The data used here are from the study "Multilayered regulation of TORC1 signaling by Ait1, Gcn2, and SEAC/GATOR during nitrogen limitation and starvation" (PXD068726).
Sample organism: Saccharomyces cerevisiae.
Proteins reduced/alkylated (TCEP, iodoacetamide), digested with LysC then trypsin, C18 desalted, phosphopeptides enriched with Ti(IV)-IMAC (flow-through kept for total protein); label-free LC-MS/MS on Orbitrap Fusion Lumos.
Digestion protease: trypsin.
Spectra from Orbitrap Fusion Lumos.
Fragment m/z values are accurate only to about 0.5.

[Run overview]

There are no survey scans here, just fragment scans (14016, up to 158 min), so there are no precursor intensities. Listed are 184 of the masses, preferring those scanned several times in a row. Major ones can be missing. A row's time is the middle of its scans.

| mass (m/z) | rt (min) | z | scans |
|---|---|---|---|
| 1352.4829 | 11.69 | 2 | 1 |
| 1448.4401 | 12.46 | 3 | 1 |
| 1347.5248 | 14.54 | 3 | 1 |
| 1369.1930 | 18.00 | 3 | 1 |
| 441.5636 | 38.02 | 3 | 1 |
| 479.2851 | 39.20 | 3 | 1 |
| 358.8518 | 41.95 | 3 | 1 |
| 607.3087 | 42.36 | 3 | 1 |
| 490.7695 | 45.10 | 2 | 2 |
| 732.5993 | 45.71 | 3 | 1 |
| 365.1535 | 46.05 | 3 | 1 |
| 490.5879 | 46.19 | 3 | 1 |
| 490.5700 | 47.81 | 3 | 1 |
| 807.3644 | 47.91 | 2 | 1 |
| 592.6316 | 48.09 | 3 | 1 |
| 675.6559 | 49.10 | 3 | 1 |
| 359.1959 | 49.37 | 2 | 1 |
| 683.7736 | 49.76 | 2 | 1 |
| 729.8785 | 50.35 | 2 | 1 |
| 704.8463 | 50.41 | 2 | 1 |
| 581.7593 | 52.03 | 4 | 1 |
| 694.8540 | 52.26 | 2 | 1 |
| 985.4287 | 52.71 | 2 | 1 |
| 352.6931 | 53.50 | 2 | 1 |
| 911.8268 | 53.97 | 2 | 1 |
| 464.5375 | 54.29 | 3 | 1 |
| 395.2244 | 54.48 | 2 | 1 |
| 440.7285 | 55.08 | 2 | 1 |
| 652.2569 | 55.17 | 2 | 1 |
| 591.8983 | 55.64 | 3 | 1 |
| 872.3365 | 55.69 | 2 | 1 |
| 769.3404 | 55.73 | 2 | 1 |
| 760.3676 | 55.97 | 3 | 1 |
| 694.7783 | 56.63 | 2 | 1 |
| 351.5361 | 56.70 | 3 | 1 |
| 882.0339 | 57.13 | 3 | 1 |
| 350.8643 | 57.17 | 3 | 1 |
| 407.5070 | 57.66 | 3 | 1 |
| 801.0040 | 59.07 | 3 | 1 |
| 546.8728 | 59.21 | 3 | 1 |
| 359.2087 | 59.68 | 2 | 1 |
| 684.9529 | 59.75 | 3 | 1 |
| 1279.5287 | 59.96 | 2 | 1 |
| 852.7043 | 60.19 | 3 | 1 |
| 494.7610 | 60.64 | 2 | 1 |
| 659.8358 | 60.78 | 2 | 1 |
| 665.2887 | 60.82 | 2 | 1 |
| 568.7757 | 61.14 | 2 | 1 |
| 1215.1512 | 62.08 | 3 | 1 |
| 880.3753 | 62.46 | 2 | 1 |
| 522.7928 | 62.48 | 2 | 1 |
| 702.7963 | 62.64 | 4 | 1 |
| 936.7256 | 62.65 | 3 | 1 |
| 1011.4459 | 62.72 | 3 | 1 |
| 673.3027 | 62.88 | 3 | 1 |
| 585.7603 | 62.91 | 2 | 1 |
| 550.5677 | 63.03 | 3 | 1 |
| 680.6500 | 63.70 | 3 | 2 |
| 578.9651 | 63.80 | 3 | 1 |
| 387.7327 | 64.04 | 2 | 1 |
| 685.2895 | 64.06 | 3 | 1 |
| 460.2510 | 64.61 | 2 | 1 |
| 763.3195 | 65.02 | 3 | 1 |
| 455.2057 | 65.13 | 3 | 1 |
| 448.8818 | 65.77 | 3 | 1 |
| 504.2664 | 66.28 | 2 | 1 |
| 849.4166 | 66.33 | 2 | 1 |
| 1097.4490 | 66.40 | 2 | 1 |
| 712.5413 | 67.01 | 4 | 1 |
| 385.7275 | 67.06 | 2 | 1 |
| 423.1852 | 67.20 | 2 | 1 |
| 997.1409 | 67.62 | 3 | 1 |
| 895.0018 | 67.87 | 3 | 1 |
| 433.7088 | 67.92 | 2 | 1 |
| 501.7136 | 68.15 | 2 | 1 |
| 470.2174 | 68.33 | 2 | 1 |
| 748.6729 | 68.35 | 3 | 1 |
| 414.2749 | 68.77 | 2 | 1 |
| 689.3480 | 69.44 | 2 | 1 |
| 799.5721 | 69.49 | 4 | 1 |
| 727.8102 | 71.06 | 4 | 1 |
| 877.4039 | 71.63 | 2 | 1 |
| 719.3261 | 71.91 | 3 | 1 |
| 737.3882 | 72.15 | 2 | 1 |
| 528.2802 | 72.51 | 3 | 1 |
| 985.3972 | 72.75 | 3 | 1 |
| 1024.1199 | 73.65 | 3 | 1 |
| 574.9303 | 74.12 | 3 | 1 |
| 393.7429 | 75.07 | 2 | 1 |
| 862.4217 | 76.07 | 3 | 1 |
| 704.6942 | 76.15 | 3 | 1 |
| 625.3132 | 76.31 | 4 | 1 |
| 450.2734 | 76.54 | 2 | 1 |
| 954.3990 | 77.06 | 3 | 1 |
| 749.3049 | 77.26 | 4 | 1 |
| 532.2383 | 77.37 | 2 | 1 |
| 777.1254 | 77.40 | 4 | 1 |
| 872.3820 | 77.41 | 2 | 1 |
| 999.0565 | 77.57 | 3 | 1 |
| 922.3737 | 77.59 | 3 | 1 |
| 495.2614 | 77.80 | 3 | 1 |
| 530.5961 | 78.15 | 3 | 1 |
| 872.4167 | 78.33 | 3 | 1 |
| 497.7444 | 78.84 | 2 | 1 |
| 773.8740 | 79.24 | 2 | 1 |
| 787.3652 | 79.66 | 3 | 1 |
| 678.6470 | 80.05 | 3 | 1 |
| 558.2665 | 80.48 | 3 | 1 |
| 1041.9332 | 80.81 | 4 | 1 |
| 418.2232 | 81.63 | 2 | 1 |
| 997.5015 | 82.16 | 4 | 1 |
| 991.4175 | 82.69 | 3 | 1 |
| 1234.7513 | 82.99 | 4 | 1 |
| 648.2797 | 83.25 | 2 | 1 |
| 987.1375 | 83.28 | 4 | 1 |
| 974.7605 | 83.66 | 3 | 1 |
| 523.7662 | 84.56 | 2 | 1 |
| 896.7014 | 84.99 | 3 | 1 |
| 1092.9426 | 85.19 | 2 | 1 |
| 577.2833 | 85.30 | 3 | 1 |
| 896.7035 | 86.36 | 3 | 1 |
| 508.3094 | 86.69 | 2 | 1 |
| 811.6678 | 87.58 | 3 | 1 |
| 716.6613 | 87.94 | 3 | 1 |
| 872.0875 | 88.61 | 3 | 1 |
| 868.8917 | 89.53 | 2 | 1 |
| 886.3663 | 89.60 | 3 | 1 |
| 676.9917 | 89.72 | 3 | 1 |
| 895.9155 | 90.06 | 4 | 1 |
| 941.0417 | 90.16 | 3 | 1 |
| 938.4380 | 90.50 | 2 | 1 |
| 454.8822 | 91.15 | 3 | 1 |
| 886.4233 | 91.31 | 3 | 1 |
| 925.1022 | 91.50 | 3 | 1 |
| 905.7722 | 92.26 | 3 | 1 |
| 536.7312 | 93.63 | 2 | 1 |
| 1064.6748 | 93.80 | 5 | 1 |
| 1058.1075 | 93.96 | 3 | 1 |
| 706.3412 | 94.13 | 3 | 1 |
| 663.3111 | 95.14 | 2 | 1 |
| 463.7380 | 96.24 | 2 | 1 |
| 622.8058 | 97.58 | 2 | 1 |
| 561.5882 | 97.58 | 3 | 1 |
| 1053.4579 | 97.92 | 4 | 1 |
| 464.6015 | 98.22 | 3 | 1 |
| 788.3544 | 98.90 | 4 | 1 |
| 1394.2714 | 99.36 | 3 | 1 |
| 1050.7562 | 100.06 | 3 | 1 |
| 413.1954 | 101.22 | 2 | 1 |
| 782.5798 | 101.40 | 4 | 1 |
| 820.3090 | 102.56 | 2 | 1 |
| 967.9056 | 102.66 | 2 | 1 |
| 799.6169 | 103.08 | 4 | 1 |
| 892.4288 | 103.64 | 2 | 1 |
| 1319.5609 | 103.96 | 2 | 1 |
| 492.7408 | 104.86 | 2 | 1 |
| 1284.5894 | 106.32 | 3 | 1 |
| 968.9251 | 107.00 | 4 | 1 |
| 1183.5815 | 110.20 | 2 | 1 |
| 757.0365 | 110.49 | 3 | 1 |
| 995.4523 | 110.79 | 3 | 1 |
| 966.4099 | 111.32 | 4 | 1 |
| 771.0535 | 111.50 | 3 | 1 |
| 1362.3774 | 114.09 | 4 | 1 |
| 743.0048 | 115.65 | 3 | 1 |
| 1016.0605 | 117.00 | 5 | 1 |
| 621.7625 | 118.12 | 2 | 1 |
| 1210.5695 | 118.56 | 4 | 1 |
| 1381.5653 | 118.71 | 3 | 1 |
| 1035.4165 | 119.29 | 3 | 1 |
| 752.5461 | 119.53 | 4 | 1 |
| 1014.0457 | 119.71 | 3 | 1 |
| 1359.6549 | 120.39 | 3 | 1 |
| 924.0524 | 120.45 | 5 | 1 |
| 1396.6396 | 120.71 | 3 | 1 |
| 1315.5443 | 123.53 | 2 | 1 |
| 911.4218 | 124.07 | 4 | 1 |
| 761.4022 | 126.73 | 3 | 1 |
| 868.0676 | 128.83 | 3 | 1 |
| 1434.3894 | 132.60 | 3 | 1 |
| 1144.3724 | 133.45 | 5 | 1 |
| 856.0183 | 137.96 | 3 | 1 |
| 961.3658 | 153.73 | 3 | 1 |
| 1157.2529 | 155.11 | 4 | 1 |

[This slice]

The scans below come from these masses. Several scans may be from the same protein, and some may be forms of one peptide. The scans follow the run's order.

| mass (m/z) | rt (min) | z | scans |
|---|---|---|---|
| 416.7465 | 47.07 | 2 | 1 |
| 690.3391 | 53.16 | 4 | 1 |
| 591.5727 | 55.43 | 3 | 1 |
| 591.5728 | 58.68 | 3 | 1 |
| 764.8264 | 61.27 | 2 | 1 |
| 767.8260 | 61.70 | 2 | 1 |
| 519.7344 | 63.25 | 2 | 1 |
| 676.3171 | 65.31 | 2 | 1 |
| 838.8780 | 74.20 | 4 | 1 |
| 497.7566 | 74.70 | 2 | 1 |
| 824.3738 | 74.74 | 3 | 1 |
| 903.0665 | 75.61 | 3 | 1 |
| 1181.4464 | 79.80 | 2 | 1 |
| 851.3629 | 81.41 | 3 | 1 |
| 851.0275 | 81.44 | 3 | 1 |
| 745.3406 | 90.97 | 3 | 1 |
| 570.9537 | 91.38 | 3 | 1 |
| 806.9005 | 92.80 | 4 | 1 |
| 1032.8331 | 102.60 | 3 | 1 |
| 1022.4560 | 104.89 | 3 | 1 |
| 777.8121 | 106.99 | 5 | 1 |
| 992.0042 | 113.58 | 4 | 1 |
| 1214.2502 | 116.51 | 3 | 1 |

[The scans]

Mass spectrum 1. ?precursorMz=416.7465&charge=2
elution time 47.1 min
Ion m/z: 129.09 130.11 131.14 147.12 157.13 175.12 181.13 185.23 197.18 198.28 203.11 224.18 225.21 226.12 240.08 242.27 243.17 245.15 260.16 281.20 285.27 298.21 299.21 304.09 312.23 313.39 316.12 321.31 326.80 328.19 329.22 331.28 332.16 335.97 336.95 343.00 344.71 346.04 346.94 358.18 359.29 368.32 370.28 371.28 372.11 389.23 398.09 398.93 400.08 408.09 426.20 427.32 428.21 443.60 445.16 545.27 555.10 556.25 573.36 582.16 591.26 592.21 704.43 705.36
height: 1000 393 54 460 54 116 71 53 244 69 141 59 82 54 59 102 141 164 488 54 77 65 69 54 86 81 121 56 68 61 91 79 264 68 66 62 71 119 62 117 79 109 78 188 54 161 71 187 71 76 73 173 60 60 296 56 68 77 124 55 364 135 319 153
Peptide: KLSDELK
Conf.: 99%
Alternatives: -
Protein: Phospho-2-dehydro-3-deoxyheptonate aldolase, tyrosine-inhibited (ARO4, P32449)
Annotation: 147.12 -> y_1, 260.16 -> y_2, 389.23 -> y_3, 591.26 -> y_5, 704.43 -> y_6, 242.27 -> b_2, 329.22 -> b_3, 573.36 -> b_5, 129.09 -> y_1-H2O, 243.17 -> y_2-NH3, 371.28 -> y_3-H2O, 224.18 -> b_2-H2O, 225.21 -> b_2-NH3, 312.23 -> b_3-NH3, 426.20 -> b_4-H2O, 427.32 -> b_4-NH3, 556.25 -> b_5-NH3, 545.27 -> a_5, 372.11 -> y_3-H2O iso1, 428.21 -> b_4-NH3 iso1, 592.21 -> y_5 iso1, 705.36 -> y_6 iso1

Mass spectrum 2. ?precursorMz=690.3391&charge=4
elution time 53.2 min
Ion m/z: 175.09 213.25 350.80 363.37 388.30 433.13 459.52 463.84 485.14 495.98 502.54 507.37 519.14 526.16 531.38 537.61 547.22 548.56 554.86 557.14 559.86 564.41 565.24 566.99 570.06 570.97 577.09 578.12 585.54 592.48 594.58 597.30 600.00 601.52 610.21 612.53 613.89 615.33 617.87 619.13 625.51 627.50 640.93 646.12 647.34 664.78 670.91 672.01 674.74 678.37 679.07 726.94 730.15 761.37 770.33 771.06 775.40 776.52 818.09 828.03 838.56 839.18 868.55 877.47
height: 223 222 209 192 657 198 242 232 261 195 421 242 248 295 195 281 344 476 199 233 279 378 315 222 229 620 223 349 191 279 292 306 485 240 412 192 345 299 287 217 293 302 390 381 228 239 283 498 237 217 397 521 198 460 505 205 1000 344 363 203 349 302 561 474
Peptide: RQQQSSSNSHIQASITETPNNSSTR
Conf.: 99%
Alternatives: -
Protein: Suppressor of yeast profilin deletion (SYP1, P25623)
Annotation: 175.09 -> y_1, 363.37 -> y_3, 564.41 -> y_5, 678.37 -> y_6, 775.40 -> y_7, 570.97 -> b_10²⁺, 627.50 -> b_11²⁺, 726.94 -> b_13²⁺, 485.14 -> b_13³⁺, 770.33 -> b_14²⁺, 877.47 -> b_16²⁺, 585.54 -> b_16³⁺, 433.13 -> y_4-NH3, 776.52 -> y_7 iso1

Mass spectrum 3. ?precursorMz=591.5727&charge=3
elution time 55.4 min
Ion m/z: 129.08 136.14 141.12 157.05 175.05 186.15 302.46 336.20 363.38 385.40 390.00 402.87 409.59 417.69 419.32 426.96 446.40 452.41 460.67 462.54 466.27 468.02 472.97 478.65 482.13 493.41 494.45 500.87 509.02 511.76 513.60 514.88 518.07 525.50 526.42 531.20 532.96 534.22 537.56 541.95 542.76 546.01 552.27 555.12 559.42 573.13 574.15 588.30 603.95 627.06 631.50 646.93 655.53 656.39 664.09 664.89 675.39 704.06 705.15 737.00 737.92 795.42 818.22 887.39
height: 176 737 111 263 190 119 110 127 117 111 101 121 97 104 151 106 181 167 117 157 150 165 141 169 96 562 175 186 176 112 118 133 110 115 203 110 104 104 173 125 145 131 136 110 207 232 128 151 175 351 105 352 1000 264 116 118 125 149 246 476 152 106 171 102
Peptide: SDYGGSRDS(ph)FQSSGSR
Conf.: 50%
Alternatives: SDYGGSRDSFQS(ph)SGSR (confidence 15%); SDYGGSRDSFQSS(ph)GSR (confidence 15%); SDYGGS(ph)RDSFQSSGSR (confidence 15%)
The doubt is over which residue is modified.
Protein: Protein GTS1 (GTS1, P40956)
Annotation for the first candidate: 493.41 -> y_5, 603.95 -> y_10²⁺, 646.93 -> y_11²⁺, 627.06 -> y_12-H3PO4²⁺, 655.53 -> y_13-H3PO4²⁺, 737.00 -> y_14-H3PO4²⁺, 175.05 -> y_1 or a_2, 136.14 -> Imm-Y, 494.45 -> y_5 iso1

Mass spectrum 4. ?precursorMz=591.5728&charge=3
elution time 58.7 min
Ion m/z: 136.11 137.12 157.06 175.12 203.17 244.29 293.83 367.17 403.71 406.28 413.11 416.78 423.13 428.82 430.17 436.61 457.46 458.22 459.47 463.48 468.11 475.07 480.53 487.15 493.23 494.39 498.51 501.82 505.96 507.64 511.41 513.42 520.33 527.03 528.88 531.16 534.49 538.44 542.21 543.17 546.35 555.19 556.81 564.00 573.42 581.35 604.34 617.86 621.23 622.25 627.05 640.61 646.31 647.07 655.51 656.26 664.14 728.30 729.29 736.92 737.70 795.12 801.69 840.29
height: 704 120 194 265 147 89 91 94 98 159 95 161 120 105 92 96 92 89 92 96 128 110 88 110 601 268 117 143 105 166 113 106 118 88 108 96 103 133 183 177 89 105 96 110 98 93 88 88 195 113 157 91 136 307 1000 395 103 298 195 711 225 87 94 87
Peptide: SDYGGSRDS(ph)FQSSGSR
Conf.: 70%
Alternatives: SDYGGS(ph)RDSFQSSGSR (confidence 25%)
The doubt is over which residue is modified.
Protein: Protein GTS1 (GTS1, P40956)
Annotation for the first candidate: 175.12 -> y_1, 406.28 -> y_4, 493.23 -> y_5, 621.23 -> y_6, 468.11 -> y_8²⁺, 647.07 -> y_11²⁺, 423.13 -> b_4, 157.06 -> y_1-H2O, 655.51 -> y_13-H3PO4²⁺, 736.92 -> y_14-H3PO4²⁺, 136.11 -> Imm-Y, 494.39 -> y_5 iso1

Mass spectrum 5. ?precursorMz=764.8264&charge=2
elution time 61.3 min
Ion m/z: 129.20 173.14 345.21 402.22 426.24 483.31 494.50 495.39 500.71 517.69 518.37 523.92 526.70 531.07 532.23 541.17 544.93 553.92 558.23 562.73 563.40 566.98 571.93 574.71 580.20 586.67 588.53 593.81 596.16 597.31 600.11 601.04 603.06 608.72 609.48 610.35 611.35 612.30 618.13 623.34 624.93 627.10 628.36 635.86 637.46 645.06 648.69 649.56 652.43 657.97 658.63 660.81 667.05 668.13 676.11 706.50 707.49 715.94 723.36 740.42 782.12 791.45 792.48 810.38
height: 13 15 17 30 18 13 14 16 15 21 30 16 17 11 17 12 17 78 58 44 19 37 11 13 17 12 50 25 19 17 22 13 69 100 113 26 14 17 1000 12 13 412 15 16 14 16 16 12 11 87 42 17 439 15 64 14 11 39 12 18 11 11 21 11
Peptide: none found

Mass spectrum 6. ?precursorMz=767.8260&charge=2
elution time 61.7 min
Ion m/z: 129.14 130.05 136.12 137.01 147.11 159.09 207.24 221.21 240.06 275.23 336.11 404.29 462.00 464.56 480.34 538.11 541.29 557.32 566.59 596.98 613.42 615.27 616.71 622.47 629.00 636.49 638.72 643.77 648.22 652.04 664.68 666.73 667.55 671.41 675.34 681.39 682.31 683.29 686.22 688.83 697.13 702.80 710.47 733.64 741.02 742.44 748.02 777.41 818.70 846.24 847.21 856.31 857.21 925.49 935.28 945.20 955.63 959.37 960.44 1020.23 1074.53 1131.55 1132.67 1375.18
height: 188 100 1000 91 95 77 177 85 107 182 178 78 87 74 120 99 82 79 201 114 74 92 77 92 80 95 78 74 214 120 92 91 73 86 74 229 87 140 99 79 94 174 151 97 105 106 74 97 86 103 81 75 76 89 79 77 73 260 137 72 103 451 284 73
Peptide: AAYGDIS(ph)DEEEKK
Conf.: 99%
Alternatives: -
Protein: ISWI chromatin-remodeling complex ATPase ISW1 (ISW1, P38144)
Annotation: 147.11 -> y_1, 275.23 -> y_2, 404.29 -> y_3, 777.41 -> y_6, 615.27 -> y_10²⁺, 129.14 -> y_1-H2O, 846.24 -> y_7-H3PO4, 959.37 -> y_8-H3PO4, 480.34 -> y_8-H3PO4²⁺, 1074.53 -> y_9-H3PO4, 683.29 -> y_12-H3PO4²⁺, 856.31 -> b_8-NH3, 1131.55 -> y_10-H3PO4 or b_10, 136.12 -> Imm-Y, 960.44 -> y_8-H3PO4 iso1

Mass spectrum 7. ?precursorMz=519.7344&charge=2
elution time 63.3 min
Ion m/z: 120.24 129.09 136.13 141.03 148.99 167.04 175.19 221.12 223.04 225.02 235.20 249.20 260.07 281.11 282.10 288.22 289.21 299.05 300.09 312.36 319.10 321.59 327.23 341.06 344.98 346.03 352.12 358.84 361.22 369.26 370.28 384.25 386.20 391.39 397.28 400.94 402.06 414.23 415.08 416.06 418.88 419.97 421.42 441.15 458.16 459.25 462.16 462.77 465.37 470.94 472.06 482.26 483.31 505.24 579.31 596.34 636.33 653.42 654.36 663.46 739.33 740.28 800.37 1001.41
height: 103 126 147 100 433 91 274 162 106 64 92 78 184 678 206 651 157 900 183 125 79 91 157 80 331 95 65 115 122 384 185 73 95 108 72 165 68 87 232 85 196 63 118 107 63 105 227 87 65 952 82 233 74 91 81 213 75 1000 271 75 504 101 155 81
Peptide: S(ph)AFGNIGHR
Conf.: 99%
Alternatives: -
Protein: Suppressor of yeast profilin deletion (SYP1, P25623)
Annotation: 175.19 -> y_1, 369.26 -> y_3, 482.26 -> y_4, 596.34 -> y_5, 299.05 -> y_5²⁺, 653.42 -> y_6, 327.23 -> y_6²⁺, 800.37 -> y_7, 400.94 -> y_7²⁺, 386.20 -> b_3, 352.12 -> y_3-NH3, 465.37 -> y_4-NH3, 579.31 -> y_5-NH3, 636.33 -> y_6-NH3, 141.03 -> b_2-H3PO4, 221.12 -> b_2-H2O, 288.22 -> b_3-H3PO4, 459.25 -> b_5-H3PO4, 470.94 -> prec-H3PO4²⁺, 120.24 -> Imm-F, 483.31 -> y_4 iso1, 654.36 -> y_6 iso1

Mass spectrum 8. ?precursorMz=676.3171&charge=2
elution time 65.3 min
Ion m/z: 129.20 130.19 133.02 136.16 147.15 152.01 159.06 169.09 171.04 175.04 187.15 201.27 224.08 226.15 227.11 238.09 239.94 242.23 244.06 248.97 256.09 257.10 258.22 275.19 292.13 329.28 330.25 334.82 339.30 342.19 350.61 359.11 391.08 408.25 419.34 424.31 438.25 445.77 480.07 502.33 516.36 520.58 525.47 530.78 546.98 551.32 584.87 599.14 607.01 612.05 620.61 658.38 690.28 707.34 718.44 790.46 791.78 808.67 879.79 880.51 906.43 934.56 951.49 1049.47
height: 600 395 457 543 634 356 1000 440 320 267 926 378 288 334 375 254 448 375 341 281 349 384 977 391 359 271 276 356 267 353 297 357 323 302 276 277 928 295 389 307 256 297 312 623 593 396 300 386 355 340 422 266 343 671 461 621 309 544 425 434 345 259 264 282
Peptide: VSSTATSS(ph)IYQK
Conf.: 60%
Alternatives: VSSTATS(ph)SIYQK (confidence 30%); VSSTAT(ph)SSIYQK (confidence 5%)
The doubt is over which residue is modified.
Protein: Suppressor of yeast profilin deletion (SYP1, P25623)
Annotation for the first candidate: 147.15 -> y_1, 275.19 -> y_2, 438.25 -> y_3, 551.32 -> y_4, 718.44 -> y_5, 906.43 -> y_7, 187.15 -> b_2, 707.34 -> y_6-H3PO4, 169.09 -> b_2-H2O, 159.06 -> a_2, 1049.47 -> a_10, 136.16 -> Imm-Y

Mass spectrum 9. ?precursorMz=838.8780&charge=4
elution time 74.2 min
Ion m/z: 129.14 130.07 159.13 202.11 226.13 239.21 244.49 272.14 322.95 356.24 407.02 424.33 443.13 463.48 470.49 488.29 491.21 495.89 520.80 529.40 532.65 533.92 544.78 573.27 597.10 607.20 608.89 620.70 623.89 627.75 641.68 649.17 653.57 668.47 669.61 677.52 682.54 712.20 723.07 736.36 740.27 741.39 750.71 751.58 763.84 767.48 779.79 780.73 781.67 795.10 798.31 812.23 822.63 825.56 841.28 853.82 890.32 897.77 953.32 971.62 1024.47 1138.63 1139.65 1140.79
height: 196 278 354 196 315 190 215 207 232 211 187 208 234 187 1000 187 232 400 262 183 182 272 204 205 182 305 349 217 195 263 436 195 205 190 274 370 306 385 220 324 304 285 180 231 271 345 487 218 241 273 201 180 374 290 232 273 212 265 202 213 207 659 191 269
Peptide: EREKET(ph)EEEDVEM(ox)EEPKPSENLQPTPR with an M+1 precursor
Conf.: 45%
Alternatives: -
Protein: Ribosome biogenesis protein SSF1 (SSF1, P38789), if the peptide is right
Annotation: 470.49 -> y_4, 825.56 -> y_7, 1138.63 -> y_10, 682.54 -> y_12²⁺, 443.13 -> b_7-H3PO4²⁺, 272.14 -> y_2 or b_4²⁺, 356.24 -> y_3-NH3 or y_6²⁺, 1139.65 -> y_10 iso1

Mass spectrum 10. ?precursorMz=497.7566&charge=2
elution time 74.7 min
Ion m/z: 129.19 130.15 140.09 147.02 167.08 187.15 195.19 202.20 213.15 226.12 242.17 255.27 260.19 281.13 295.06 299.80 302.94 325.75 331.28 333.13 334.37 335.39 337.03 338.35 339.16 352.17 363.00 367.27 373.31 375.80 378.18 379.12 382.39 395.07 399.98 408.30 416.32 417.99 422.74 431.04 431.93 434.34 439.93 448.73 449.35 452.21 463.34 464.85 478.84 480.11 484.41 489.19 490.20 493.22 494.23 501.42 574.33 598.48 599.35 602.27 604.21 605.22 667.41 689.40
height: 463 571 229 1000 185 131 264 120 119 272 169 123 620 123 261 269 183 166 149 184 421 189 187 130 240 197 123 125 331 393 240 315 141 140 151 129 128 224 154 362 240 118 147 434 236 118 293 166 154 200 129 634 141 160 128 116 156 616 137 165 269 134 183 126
Peptide: QTS(ph)PQLLK
Conf.: 90%
Alternatives: QT(ph)SPQLLK (confidence 5%)
The doubt is over which residue is modified.
Protein: Protein BIG1 (BIG1, P38813)
Annotation for the first candidate: 147.02 -> y_1, 260.19 -> y_2, 373.31 -> y_3, 501.42 -> y_4, 598.48 -> y_5, 129.19 -> y_1-H2O, 242.17 -> y_2-H2O, 667.41 -> y_6-H3PO4, 334.37 -> y_6-H3PO4²⁺, 213.15 -> b_2-NH3, 379.12 -> b_3-H2O, 604.21 -> b_5-H2O, 202.20 -> a_2, 448.73 -> prec-H3PO4²⁺, 489.19 -> prec-H2O²⁺, 599.35 -> y_5 iso1

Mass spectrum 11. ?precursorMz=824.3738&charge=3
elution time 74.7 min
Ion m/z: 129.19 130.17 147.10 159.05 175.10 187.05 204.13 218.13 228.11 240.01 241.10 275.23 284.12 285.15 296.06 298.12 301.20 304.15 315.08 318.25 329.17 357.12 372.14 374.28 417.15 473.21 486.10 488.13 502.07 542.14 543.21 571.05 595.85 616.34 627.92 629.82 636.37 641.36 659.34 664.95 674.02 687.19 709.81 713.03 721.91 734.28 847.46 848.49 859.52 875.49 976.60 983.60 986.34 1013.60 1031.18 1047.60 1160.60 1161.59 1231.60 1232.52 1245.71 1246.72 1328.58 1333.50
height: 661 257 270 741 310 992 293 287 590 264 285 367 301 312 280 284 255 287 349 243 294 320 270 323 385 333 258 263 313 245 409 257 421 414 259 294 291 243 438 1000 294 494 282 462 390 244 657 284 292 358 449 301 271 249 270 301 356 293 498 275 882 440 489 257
Peptide: DAQGEESTINT(ph)PTGDESGEVVKK
Conf.: 90%
Alternatives: -
Protein: Nucleolar protein 13 (NOP13, P53883)
Annotation: 147.10 -> y_1, 275.23 -> y_2, 374.28 -> y_3, 473.21 -> y_4, 659.34 -> y_6, 875.49 -> y_8, 1047.60 -> y_10, 1245.71 -> y_12, 986.34 -> y_18²⁺, 187.05 -> b_2, 315.08 -> b_3, 372.14 -> b_4, 713.03 -> b_13²⁺, 129.19 -> y_1-H2O, 641.36 -> y_6-H2O, 664.95 -> y_13-H3PO4²⁺, 721.91 -> y_14-H3PO4²⁺, 298.12 -> b_3-NH3, 159.05 -> a_2, 1246.72 -> y_12 iso1

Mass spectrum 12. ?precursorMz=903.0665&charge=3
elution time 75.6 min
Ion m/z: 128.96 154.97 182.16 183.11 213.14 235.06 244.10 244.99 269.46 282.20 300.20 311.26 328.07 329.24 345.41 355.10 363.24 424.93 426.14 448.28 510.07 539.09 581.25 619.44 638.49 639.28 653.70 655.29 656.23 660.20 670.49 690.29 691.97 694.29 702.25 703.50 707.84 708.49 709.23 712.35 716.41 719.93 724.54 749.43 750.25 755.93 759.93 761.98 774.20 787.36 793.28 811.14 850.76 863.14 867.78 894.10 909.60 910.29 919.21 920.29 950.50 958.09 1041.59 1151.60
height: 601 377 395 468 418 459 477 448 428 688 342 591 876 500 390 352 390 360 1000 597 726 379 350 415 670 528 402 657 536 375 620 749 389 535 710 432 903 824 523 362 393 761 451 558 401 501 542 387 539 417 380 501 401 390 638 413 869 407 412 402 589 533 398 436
Peptide: QAQDETT(ph)PTTVTSSDDNKPTFSEK
Conf.: 20%
Alternatives: QAQDETTPTTVTSS(ph)DDNKPTFSEK (confidence 20%); QAQDETTPTTVTS(ph)SDDNKPTFSEK (confidence 15%); QAQDETTPTTVT(ph)SSDDNKPTFSEK (confidence 10%)
The doubt is over which residue is modified.
Protein: Putative flavin carrier protein 3 (FLC3, P53121), if the peptide is right
Annotation for the first candidate: 363.24 -> y_3, 510.07 -> y_4, 708.49 -> y_6, 950.50 -> y_8, 328.07 -> b_3, 300.20 -> a_3

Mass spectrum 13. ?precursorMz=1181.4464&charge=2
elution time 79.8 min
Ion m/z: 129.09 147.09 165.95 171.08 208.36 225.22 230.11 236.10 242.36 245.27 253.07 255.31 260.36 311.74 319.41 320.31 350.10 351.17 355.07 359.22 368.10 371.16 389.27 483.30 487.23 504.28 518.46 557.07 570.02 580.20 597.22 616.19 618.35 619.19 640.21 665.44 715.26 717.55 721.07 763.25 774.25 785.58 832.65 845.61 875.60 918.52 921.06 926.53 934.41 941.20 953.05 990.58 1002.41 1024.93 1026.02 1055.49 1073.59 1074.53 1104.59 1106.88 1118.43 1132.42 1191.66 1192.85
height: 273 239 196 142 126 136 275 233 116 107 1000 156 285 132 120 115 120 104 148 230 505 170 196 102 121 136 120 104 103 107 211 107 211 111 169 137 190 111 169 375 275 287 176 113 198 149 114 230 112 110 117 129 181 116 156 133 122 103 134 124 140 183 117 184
Peptide: DHDDNSDY(ph)ESNDTGVNDELK
Conf.: 50%
Alternatives: DHDDNS(ph)DYESNDTGVNDELK (confidence 45%)
The doubt is over which residue is modified.
Protein: Putative flavin carrier protein 3 (FLC3, P53121)
Annotation for the first candidate: 147.09 -> y_1, 260.36 -> y_2, 389.27 -> y_3, 504.28 -> y_4, 618.35 -> y_5, 717.55 -> y_6, 774.25 -> y_7, 875.60 -> y_8, 990.58 -> y_9, 1104.59 -> y_10, 1191.66 -> y_11, 1055.49 -> y_18²⁺, 253.07 -> b_2, 368.10 -> b_3, 483.30 -> b_4, 597.22 -> b_5, 129.09 -> y_1-H2O, 487.23 -> y_4-NH3, 350.10 -> b_3-H2O, 580.20 -> b_5-NH3, 225.22 -> a_2, 619.19 -> y_5 iso1

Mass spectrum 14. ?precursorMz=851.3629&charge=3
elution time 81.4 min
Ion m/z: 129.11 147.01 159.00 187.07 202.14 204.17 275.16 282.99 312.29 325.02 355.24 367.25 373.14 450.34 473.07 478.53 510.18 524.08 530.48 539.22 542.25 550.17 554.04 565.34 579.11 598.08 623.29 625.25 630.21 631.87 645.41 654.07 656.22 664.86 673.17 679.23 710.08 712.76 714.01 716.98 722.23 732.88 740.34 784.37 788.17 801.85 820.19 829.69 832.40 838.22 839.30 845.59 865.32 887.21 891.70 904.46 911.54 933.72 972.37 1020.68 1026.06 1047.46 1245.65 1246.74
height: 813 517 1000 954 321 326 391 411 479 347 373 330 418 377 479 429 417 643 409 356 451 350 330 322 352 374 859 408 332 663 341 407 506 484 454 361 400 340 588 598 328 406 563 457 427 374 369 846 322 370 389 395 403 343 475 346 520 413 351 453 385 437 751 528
Peptide: DAQGEES(ph)TINT(ph)PTGDESGEVVKK with an M+1 precursor
Conf.: 45%
Alternatives: DAQGEEST(ph)INT(ph)PTGDESGEVVKK with an M+1 precursor (confidence 40%)
The doubt is over which residue is modified.
Protein: Nucleolar protein 13 (NOP13, P53883)
Annotation for the first candidate: 147.01 -> y_1, 275.16 -> y_2, 1047.46 -> y_10, 1245.65 -> y_12, 623.29 -> y_12²⁺, 714.01 -> y_13²⁺, 1026.06 -> y_18²⁺, 187.07 -> b_2, 630.21 -> b_6, 654.07 -> b_11²⁺, 159.00 -> a_2, 1246.74 -> y_12 iso1

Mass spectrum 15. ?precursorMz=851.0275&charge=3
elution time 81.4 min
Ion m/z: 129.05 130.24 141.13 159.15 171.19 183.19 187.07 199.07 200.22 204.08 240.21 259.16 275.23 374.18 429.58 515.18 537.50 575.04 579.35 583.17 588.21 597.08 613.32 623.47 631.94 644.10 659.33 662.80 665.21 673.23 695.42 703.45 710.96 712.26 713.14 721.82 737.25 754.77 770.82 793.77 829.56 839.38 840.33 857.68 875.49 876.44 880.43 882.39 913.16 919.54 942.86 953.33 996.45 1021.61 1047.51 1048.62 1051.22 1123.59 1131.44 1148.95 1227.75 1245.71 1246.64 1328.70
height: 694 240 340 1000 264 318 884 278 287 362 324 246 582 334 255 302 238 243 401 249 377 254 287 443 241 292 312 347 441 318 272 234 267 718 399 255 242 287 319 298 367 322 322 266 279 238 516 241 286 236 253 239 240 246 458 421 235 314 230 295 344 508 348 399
Compared with scan 11, the neutral mass is about 79.96 Da heavier. Shared peaks include that scan's b_2, y_2, y_3, y_6, y_8, y_10 and y_12.
Peptide: DAQGEES(ph)TINT(ph)PTGDESGEVVKK
Conf.: 60%
Alternatives: DAQGEEST(ph)INT(ph)PTGDESGEVVKK (confidence 30%)
The doubt is over which residue is modified.
Protein: Nucleolar protein 13 (NOP13, P53883)
Annotation for the first candidate: 275.23 -> y_2, 374.18 -> y_3, 659.33 -> y_6, 875.49 -> y_8, 1047.51 -> y_10, 575.04 -> y_11²⁺, 1245.71 -> y_12, 623.47 -> y_12²⁺, 770.82 -> y_14²⁺, 187.07 -> b_2, 129.05 -> y_1-H2O, 159.15 -> a_2, 1246.64 -> y_12 iso1

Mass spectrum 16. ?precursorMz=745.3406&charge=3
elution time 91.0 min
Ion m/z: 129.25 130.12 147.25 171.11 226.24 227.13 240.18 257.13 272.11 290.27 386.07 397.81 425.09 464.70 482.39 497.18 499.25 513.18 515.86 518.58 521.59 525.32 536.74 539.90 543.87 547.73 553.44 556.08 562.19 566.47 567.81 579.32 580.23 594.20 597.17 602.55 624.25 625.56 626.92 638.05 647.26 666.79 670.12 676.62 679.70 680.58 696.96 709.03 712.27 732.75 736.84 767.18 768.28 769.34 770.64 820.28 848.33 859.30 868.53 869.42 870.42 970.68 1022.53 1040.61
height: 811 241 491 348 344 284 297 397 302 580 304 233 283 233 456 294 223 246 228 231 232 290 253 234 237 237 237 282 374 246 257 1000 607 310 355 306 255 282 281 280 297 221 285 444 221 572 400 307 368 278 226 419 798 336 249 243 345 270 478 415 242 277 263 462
Peptide: S(ph)S(ph)SSRNSVSAAATTSTPPLPR
Conf.: 20%
Alternatives: S(ph)SSS(ph)RNSVSAAATTSTPPLPR (confidence 15%); SS(ph)S(ph)SRNSVSAAATTSTPPLPR (confidence 15%); S(ph)SS(ph)SRNSVSAAATTSTPPLPR (confidence 15%)
The doubt is over which residue is modified.
Protein: Protein GTS1 (GTS1, P40956), if the peptide is right
Annotation for the first candidate: 272.11 -> y_2, 482.39 -> y_4, 579.32 -> y_5, 290.27 -> y_5²⁺, 680.58 -> y_6, 868.53 -> y_8, 1040.61 -> y_10, 562.19 -> b_10²⁺, 647.26 -> b_5-H2O, 768.28 -> b_7-H3PO4, 513.18 -> b_10-H3PO4²⁺, 553.44 -> b_10-H2O²⁺, 624.25 -> b_12-H2O²⁺, 769.34 -> b_7-H3PO4 iso1

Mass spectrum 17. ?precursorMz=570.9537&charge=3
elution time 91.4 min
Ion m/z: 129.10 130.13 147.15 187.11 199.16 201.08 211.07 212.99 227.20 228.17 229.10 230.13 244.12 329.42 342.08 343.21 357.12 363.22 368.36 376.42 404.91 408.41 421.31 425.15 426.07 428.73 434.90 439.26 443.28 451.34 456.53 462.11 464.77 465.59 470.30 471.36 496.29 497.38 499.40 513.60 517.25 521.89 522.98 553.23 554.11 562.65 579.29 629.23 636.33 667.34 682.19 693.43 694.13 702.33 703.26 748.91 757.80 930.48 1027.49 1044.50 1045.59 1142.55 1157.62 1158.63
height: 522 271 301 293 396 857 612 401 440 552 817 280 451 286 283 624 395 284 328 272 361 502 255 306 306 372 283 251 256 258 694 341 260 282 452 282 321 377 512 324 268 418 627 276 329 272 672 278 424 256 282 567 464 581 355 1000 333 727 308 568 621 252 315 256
Peptide: VQDLINDLSKQET(ph)K
Conf.: 60%
Alternatives: VQDLINDLS(ph)KQETK (confidence 40%)
The doubt is over which residue is modified.
Protein: Protein SNQ2 (SNQ2, P32568)
Annotation for the first candidate: 147.15 -> y_1, 1142.55 -> y_9, 228.17 -> b_2, 343.21 -> b_3, 456.53 -> b_8²⁺, 129.10 -> y_1-H2O, 702.33 -> y_6-H3PO4, 439.26 -> b_4-NH3 or y_3-H2O

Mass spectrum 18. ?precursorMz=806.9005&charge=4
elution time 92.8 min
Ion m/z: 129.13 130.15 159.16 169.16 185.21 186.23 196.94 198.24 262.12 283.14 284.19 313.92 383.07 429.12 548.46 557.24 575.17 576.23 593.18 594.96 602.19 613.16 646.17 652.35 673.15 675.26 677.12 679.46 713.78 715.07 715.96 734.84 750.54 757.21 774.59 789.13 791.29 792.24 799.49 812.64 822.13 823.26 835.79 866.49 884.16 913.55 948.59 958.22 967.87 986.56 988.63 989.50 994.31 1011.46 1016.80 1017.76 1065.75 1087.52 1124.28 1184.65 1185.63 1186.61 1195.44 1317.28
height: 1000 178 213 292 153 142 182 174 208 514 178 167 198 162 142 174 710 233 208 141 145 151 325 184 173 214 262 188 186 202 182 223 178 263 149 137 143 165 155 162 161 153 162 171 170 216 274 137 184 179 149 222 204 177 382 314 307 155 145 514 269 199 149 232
Peptide: KSS(ph)PISNEAAKPSFSFPGKPVDVQAPTDDK
Conf.: 60%
Alternatives: KS(ph)SPISNEAAKPSFSFPGKPVDVQAPTDDK (confidence 20%); KSSPIS(ph)NEAAKPSFSFPGKPVDVQAPTDDK (confidence 10%)
The doubt is over which residue is modified.
Protein: Nucleoporin NUP1 (NUP1, P20676)
Annotation for the first candidate: 262.12 -> y_2, 575.17 -> y_5, 646.17 -> y_6, 1087.52 -> y_10, 1184.65 -> y_11, 967.87 -> y_18²⁺, 1016.80 -> y_19²⁺, 383.07 -> b_3, 593.18 -> b_5, 994.31 -> b_9, 129.13 -> y_1-H2O, 557.24 -> y_5-H2O, 548.46 -> b_11-H3PO4²⁺, 757.21 -> y_7-NH3 or b_15-H3PO4²⁺, 988.63 -> b_28³⁺ or y_9, 576.23 -> y_5 iso1, 1185.63 -> y_11 iso1

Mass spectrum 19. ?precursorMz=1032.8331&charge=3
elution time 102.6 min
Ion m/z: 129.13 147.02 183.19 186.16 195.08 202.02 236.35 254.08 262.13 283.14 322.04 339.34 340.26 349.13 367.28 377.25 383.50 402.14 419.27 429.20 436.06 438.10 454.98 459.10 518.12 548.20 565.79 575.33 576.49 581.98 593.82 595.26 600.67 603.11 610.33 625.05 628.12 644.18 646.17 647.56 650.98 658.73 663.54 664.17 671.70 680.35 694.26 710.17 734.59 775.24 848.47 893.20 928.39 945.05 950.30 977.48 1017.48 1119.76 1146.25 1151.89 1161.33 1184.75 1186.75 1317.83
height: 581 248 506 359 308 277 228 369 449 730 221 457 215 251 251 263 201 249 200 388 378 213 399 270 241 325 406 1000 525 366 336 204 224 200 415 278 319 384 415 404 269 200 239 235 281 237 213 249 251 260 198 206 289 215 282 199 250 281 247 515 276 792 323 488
Peptide: SS(ph)PISNEAAKPSFSFPGKPVDVQAPTDDK
Conf.: 55%
Alternatives: S(ph)SPISNEAAKPSFSFPGKPVDVQAPTDDK (confidence 15%); SSPIS(ph)NEAAKPSFSFPGKPVDVQAPTDDK (confidence 15%)
The doubt is over which residue is modified.
Protein: Nucleoporin NUP1 (NUP1, P20676)
Annotation for the first candidate: 147.02 -> y_1, 262.13 -> y_2, 377.25 -> y_3, 575.33 -> y_5, 646.17 -> y_6, 1184.75 -> y_11, 1151.89 -> y_22²⁺, 581.98 -> b_11²⁺, 893.20 -> b_17²⁺, 775.24 -> b_22³⁺, 129.13 -> y_1-H2O, 254.08 -> b_3-H3PO4, 367.28 -> b_4-H3PO4, 848.47 -> b_8-H2O

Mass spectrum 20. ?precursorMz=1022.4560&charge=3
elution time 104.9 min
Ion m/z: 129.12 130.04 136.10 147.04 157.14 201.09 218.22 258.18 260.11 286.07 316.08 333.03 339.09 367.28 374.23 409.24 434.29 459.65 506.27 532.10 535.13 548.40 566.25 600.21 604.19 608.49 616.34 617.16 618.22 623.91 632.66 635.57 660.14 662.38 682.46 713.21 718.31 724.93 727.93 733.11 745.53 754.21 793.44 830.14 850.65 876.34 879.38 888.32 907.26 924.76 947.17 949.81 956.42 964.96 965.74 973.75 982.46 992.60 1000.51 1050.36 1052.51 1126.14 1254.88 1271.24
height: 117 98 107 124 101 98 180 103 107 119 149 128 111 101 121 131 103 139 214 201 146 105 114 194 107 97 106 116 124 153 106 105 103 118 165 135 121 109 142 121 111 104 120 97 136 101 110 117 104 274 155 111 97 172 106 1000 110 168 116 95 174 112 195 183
Peptide: LASASSSLT(ph)HNDLMNNEFSDSTNNSSLK with an M+1 precursor
Conf.: 25%
Alternatives: LASAS(ph)SSLTHNDLMNNEFSDSTNNSSLK with an M+1 precursor (confidence 20%); LAS(ph)ASSSLTHNDLMNNEFSDSTNNSSLK with an M+1 precursor (confidence 15%); LASASS(ph)SLTHNDLMNNEFSDSTNNSSLK with an M+1 precursor (confidence 15%)
The doubt is over which residue is modified.
Protein: Suppressor of yeast profilin deletion (SYP1, P25623), if the peptide is right
Annotation for the first candidate: 147.04 -> y_1, 260.11 -> y_2, 434.29 -> y_4, 548.40 -> y_5, 662.38 -> y_6, 1052.51 -> y_10, 604.19 -> b_7, 632.66 -> b_12²⁺, 1050.36 -> b_19²⁺, 973.75 -> b_27³⁺, 129.12 -> y_1-H2O, 157.14 -> a_2

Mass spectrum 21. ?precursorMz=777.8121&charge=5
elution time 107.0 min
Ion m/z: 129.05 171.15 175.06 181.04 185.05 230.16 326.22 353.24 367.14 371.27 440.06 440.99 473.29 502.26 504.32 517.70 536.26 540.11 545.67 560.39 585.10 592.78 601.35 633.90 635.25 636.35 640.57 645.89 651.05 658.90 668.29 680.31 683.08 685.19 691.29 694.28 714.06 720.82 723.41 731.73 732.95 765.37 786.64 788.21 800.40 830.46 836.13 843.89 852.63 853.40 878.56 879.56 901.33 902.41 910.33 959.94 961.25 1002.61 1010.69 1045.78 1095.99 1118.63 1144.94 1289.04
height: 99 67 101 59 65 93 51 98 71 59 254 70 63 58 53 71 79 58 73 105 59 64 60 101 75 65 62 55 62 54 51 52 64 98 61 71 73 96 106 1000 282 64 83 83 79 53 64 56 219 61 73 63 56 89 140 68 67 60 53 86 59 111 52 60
Peptide: TKPLPVEPAS(ph)PSISLPTATVDNQPSGQVDSRPLHIR
Conf.: 75%
Alternatives: TKPLPVEPASPSIS(ph)LPTATVDNQPSGQVDSRPLHIR (confidence 10%); TKPLPVEPASPS(ph)ISLPTATVDNQPSGQVDSRPLHIR (confidence 10%)
The doubt is over which residue is modified.
Protein: Suppressor of yeast profilin deletion (SYP1, P25623)
Annotation for the first candidate: 175.06 -> y_1, 635.25 -> y_5, 878.56 -> y_7, 852.63 -> y_15²⁺, 910.33 -> y_16²⁺, 1045.78 -> y_19²⁺, 1095.99 -> y_20²⁺, 230.16 -> b_2, 765.37 -> b_7, 1002.61 -> b_10-H3PO4, 633.90 -> b_12-H2O²⁺, 440.06 -> b_4 or y_7²⁺

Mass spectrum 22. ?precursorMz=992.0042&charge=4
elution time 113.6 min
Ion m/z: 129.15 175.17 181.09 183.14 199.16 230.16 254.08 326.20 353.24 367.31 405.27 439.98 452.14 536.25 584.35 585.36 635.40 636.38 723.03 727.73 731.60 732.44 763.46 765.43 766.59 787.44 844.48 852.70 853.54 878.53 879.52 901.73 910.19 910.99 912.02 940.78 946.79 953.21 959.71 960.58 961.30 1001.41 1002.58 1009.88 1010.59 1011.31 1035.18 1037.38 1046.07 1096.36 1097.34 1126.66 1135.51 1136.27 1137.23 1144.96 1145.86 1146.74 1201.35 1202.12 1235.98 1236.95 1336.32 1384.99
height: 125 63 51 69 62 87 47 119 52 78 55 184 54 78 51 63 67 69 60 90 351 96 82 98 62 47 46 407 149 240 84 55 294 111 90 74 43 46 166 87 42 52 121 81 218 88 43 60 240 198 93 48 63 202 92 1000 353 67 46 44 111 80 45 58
Peptide: TKPLPVEPAS(ph)PSIS(ph)LPTATVDNQPSGQVDSRPLHIR
Conf.: 50%
Alternatives: TKPLPVEPAS(ph)PS(ph)ISLPTATVDNQPSGQVDSRPLHIR (confidence 35%)
The doubt is over which residue is modified.
Protein: Suppressor of yeast profilin deletion (SYP1, P25623)
Annotation for the first candidate: 175.17 -> y_1, 635.40 -> y_5, 878.53 -> y_7, 731.60 -> y_13²⁺, 852.70 -> y_15²⁺, 910.19 -> y_16²⁺, 959.71 -> y_17²⁺, 1009.88 -> y_18²⁺, 1096.36 -> y_20²⁺, 1144.96 -> y_21²⁺, 763.46 -> y_21³⁺, 1201.35 -> y_22²⁺, 230.16 -> b_2, 636.38 -> b_6, 765.43 -> b_7, 1235.98 -> y_23-H3PO4²⁺, 844.48 -> b_8-H2O, 1002.58 -> b_10-H3PO4, 439.98 -> y_7²⁺ or b_4, 766.59 -> b_7 iso1, 879.52 -> y_7 iso1

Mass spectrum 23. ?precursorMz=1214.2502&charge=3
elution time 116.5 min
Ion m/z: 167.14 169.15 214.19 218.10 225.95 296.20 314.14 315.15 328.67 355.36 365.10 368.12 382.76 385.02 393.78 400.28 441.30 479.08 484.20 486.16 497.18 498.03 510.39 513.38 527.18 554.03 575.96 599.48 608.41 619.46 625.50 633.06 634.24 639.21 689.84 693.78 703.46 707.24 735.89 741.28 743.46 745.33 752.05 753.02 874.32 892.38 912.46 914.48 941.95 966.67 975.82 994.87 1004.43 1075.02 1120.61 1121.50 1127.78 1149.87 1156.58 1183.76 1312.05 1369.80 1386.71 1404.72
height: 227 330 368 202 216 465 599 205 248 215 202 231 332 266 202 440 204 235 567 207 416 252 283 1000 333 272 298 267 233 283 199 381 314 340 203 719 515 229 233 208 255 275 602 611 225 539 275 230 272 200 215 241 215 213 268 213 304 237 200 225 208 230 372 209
Peptide: NVDAPVTADTPPAQTFTPSEVPPSTPQQSS(ph)PPTAK
Conf.: 75%
Alternatives: NVDAPVTADTPPAQTFTPSEVPPSTPQQS(ph)SPPTAK (confidence 15%)
The doubt is over which residue is modified.
Protein: Suppressor of yeast profilin deletion (SYP1, P25623)
Annotation for the first candidate: 218.10 -> y_2, 513.38 -> y_5, 1120.61 -> y_10, 752.05 -> y_14²⁺, 214.19 -> b_2, 400.28 -> b_4, 497.18 -> b_5, 625.50 -> b_13²⁺, 912.46 -> b_18²⁺, 1404.72 -> y_14-H3PO4, 1121.50 -> y_10 iso1

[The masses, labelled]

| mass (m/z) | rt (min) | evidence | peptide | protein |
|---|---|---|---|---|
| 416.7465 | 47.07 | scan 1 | KLSDELK | ARO4 |
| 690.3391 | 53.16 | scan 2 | RQQQSSSNSHIQASITETPNNSSTR | SYP1 |
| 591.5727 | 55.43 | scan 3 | SDYGGSRDS(ph)FQSSGSR (site uncertain) | GTS1 |
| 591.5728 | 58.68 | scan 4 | SDYGGSRDS(ph)FQSSGSR (site uncertain) | GTS1 |
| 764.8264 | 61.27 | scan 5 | not assigned | - |
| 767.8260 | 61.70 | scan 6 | AAYGDIS(ph)DEEEKK | ISW1 |
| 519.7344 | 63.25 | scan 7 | S(ph)AFGNIGHR | SYP1 |
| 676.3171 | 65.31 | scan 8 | VSSTATSS(ph)IYQK (site uncertain) | SYP1 |
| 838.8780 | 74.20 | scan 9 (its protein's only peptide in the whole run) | EREKET(ph)EEEDVEM(ox)EEPKPSENLQPTPR with an M+1 precursor (only a guess) | SSF1, if the peptide is right (rests on one peptide) |
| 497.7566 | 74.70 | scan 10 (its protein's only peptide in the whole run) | QTS(ph)PQLLK (site uncertain) | BIG1 (rests on one peptide) |
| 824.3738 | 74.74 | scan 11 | DAQGEESTINT(ph)PTGDESGEVVKK | NOP13 |
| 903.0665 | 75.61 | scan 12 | QAQDETT(ph)PTTVTSSDDNKPTFSEK (only a guess) | FLC3, if the peptide is right |
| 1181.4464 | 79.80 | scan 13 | DHDDNSDY(ph)ESNDTGVNDELK (site uncertain) | FLC3 |
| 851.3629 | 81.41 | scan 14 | DAQGEES(ph)TINT(ph)PTGDESGEVVKK with an M+1 precursor (site uncertain) | NOP13 |
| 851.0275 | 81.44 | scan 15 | DAQGEES(ph)TINT(ph)PTGDESGEVVKK (site uncertain) | NOP13 |
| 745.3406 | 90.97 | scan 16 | S(ph)S(ph)SSRNSVSAAATTSTPPLPR (only a guess) | GTS1, if the peptide is right |
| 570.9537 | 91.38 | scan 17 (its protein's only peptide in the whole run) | VQDLINDLSKQET(ph)K (site uncertain) | SNQ2 (rests on one peptide) |
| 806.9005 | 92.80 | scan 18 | KSS(ph)PISNEAAKPSFSFPGKPVDVQAPTDDK (site uncertain) | NUP1 |
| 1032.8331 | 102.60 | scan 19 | SS(ph)PISNEAAKPSFSFPGKPVDVQAPTDDK (site uncertain) | NUP1 |
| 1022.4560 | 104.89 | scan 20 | LASASSSLT(ph)HNDLMNNEFSDSTNNSSLK with an M+1 precursor (only a guess) | SYP1, if the peptide is right |
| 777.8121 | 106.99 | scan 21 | TKPLPVEPAS(ph)PSISLPTATVDNQPSGQVDSRPLHIR (site uncertain) | SYP1 |
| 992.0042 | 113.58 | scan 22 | TKPLPVEPAS(ph)PSIS(ph)LPTATVDNQPSGQVDSRPLHIR (site uncertain) | SYP1 |
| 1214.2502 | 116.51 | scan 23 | NVDAPVTADTPPAQTFTPSEVPPSTPQQSS(ph)PPTAK (site uncertain) | SYP1 |

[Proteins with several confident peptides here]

- Scans 2, 7, 8, 21, 22 and 23: 5 peptides of Suppressor of yeast profilin deletion (SYP1, P25623). These scans cover residues 297-305, 358-394, 427-461 and 487-522 of its 870 residues. Scan 20 may belong here too.
- Scans 18 and 19: 2 peptides of Nucleoporin NUP1 (NUP1, P20676). These scans cover residues 601-630 of its 1076 residues.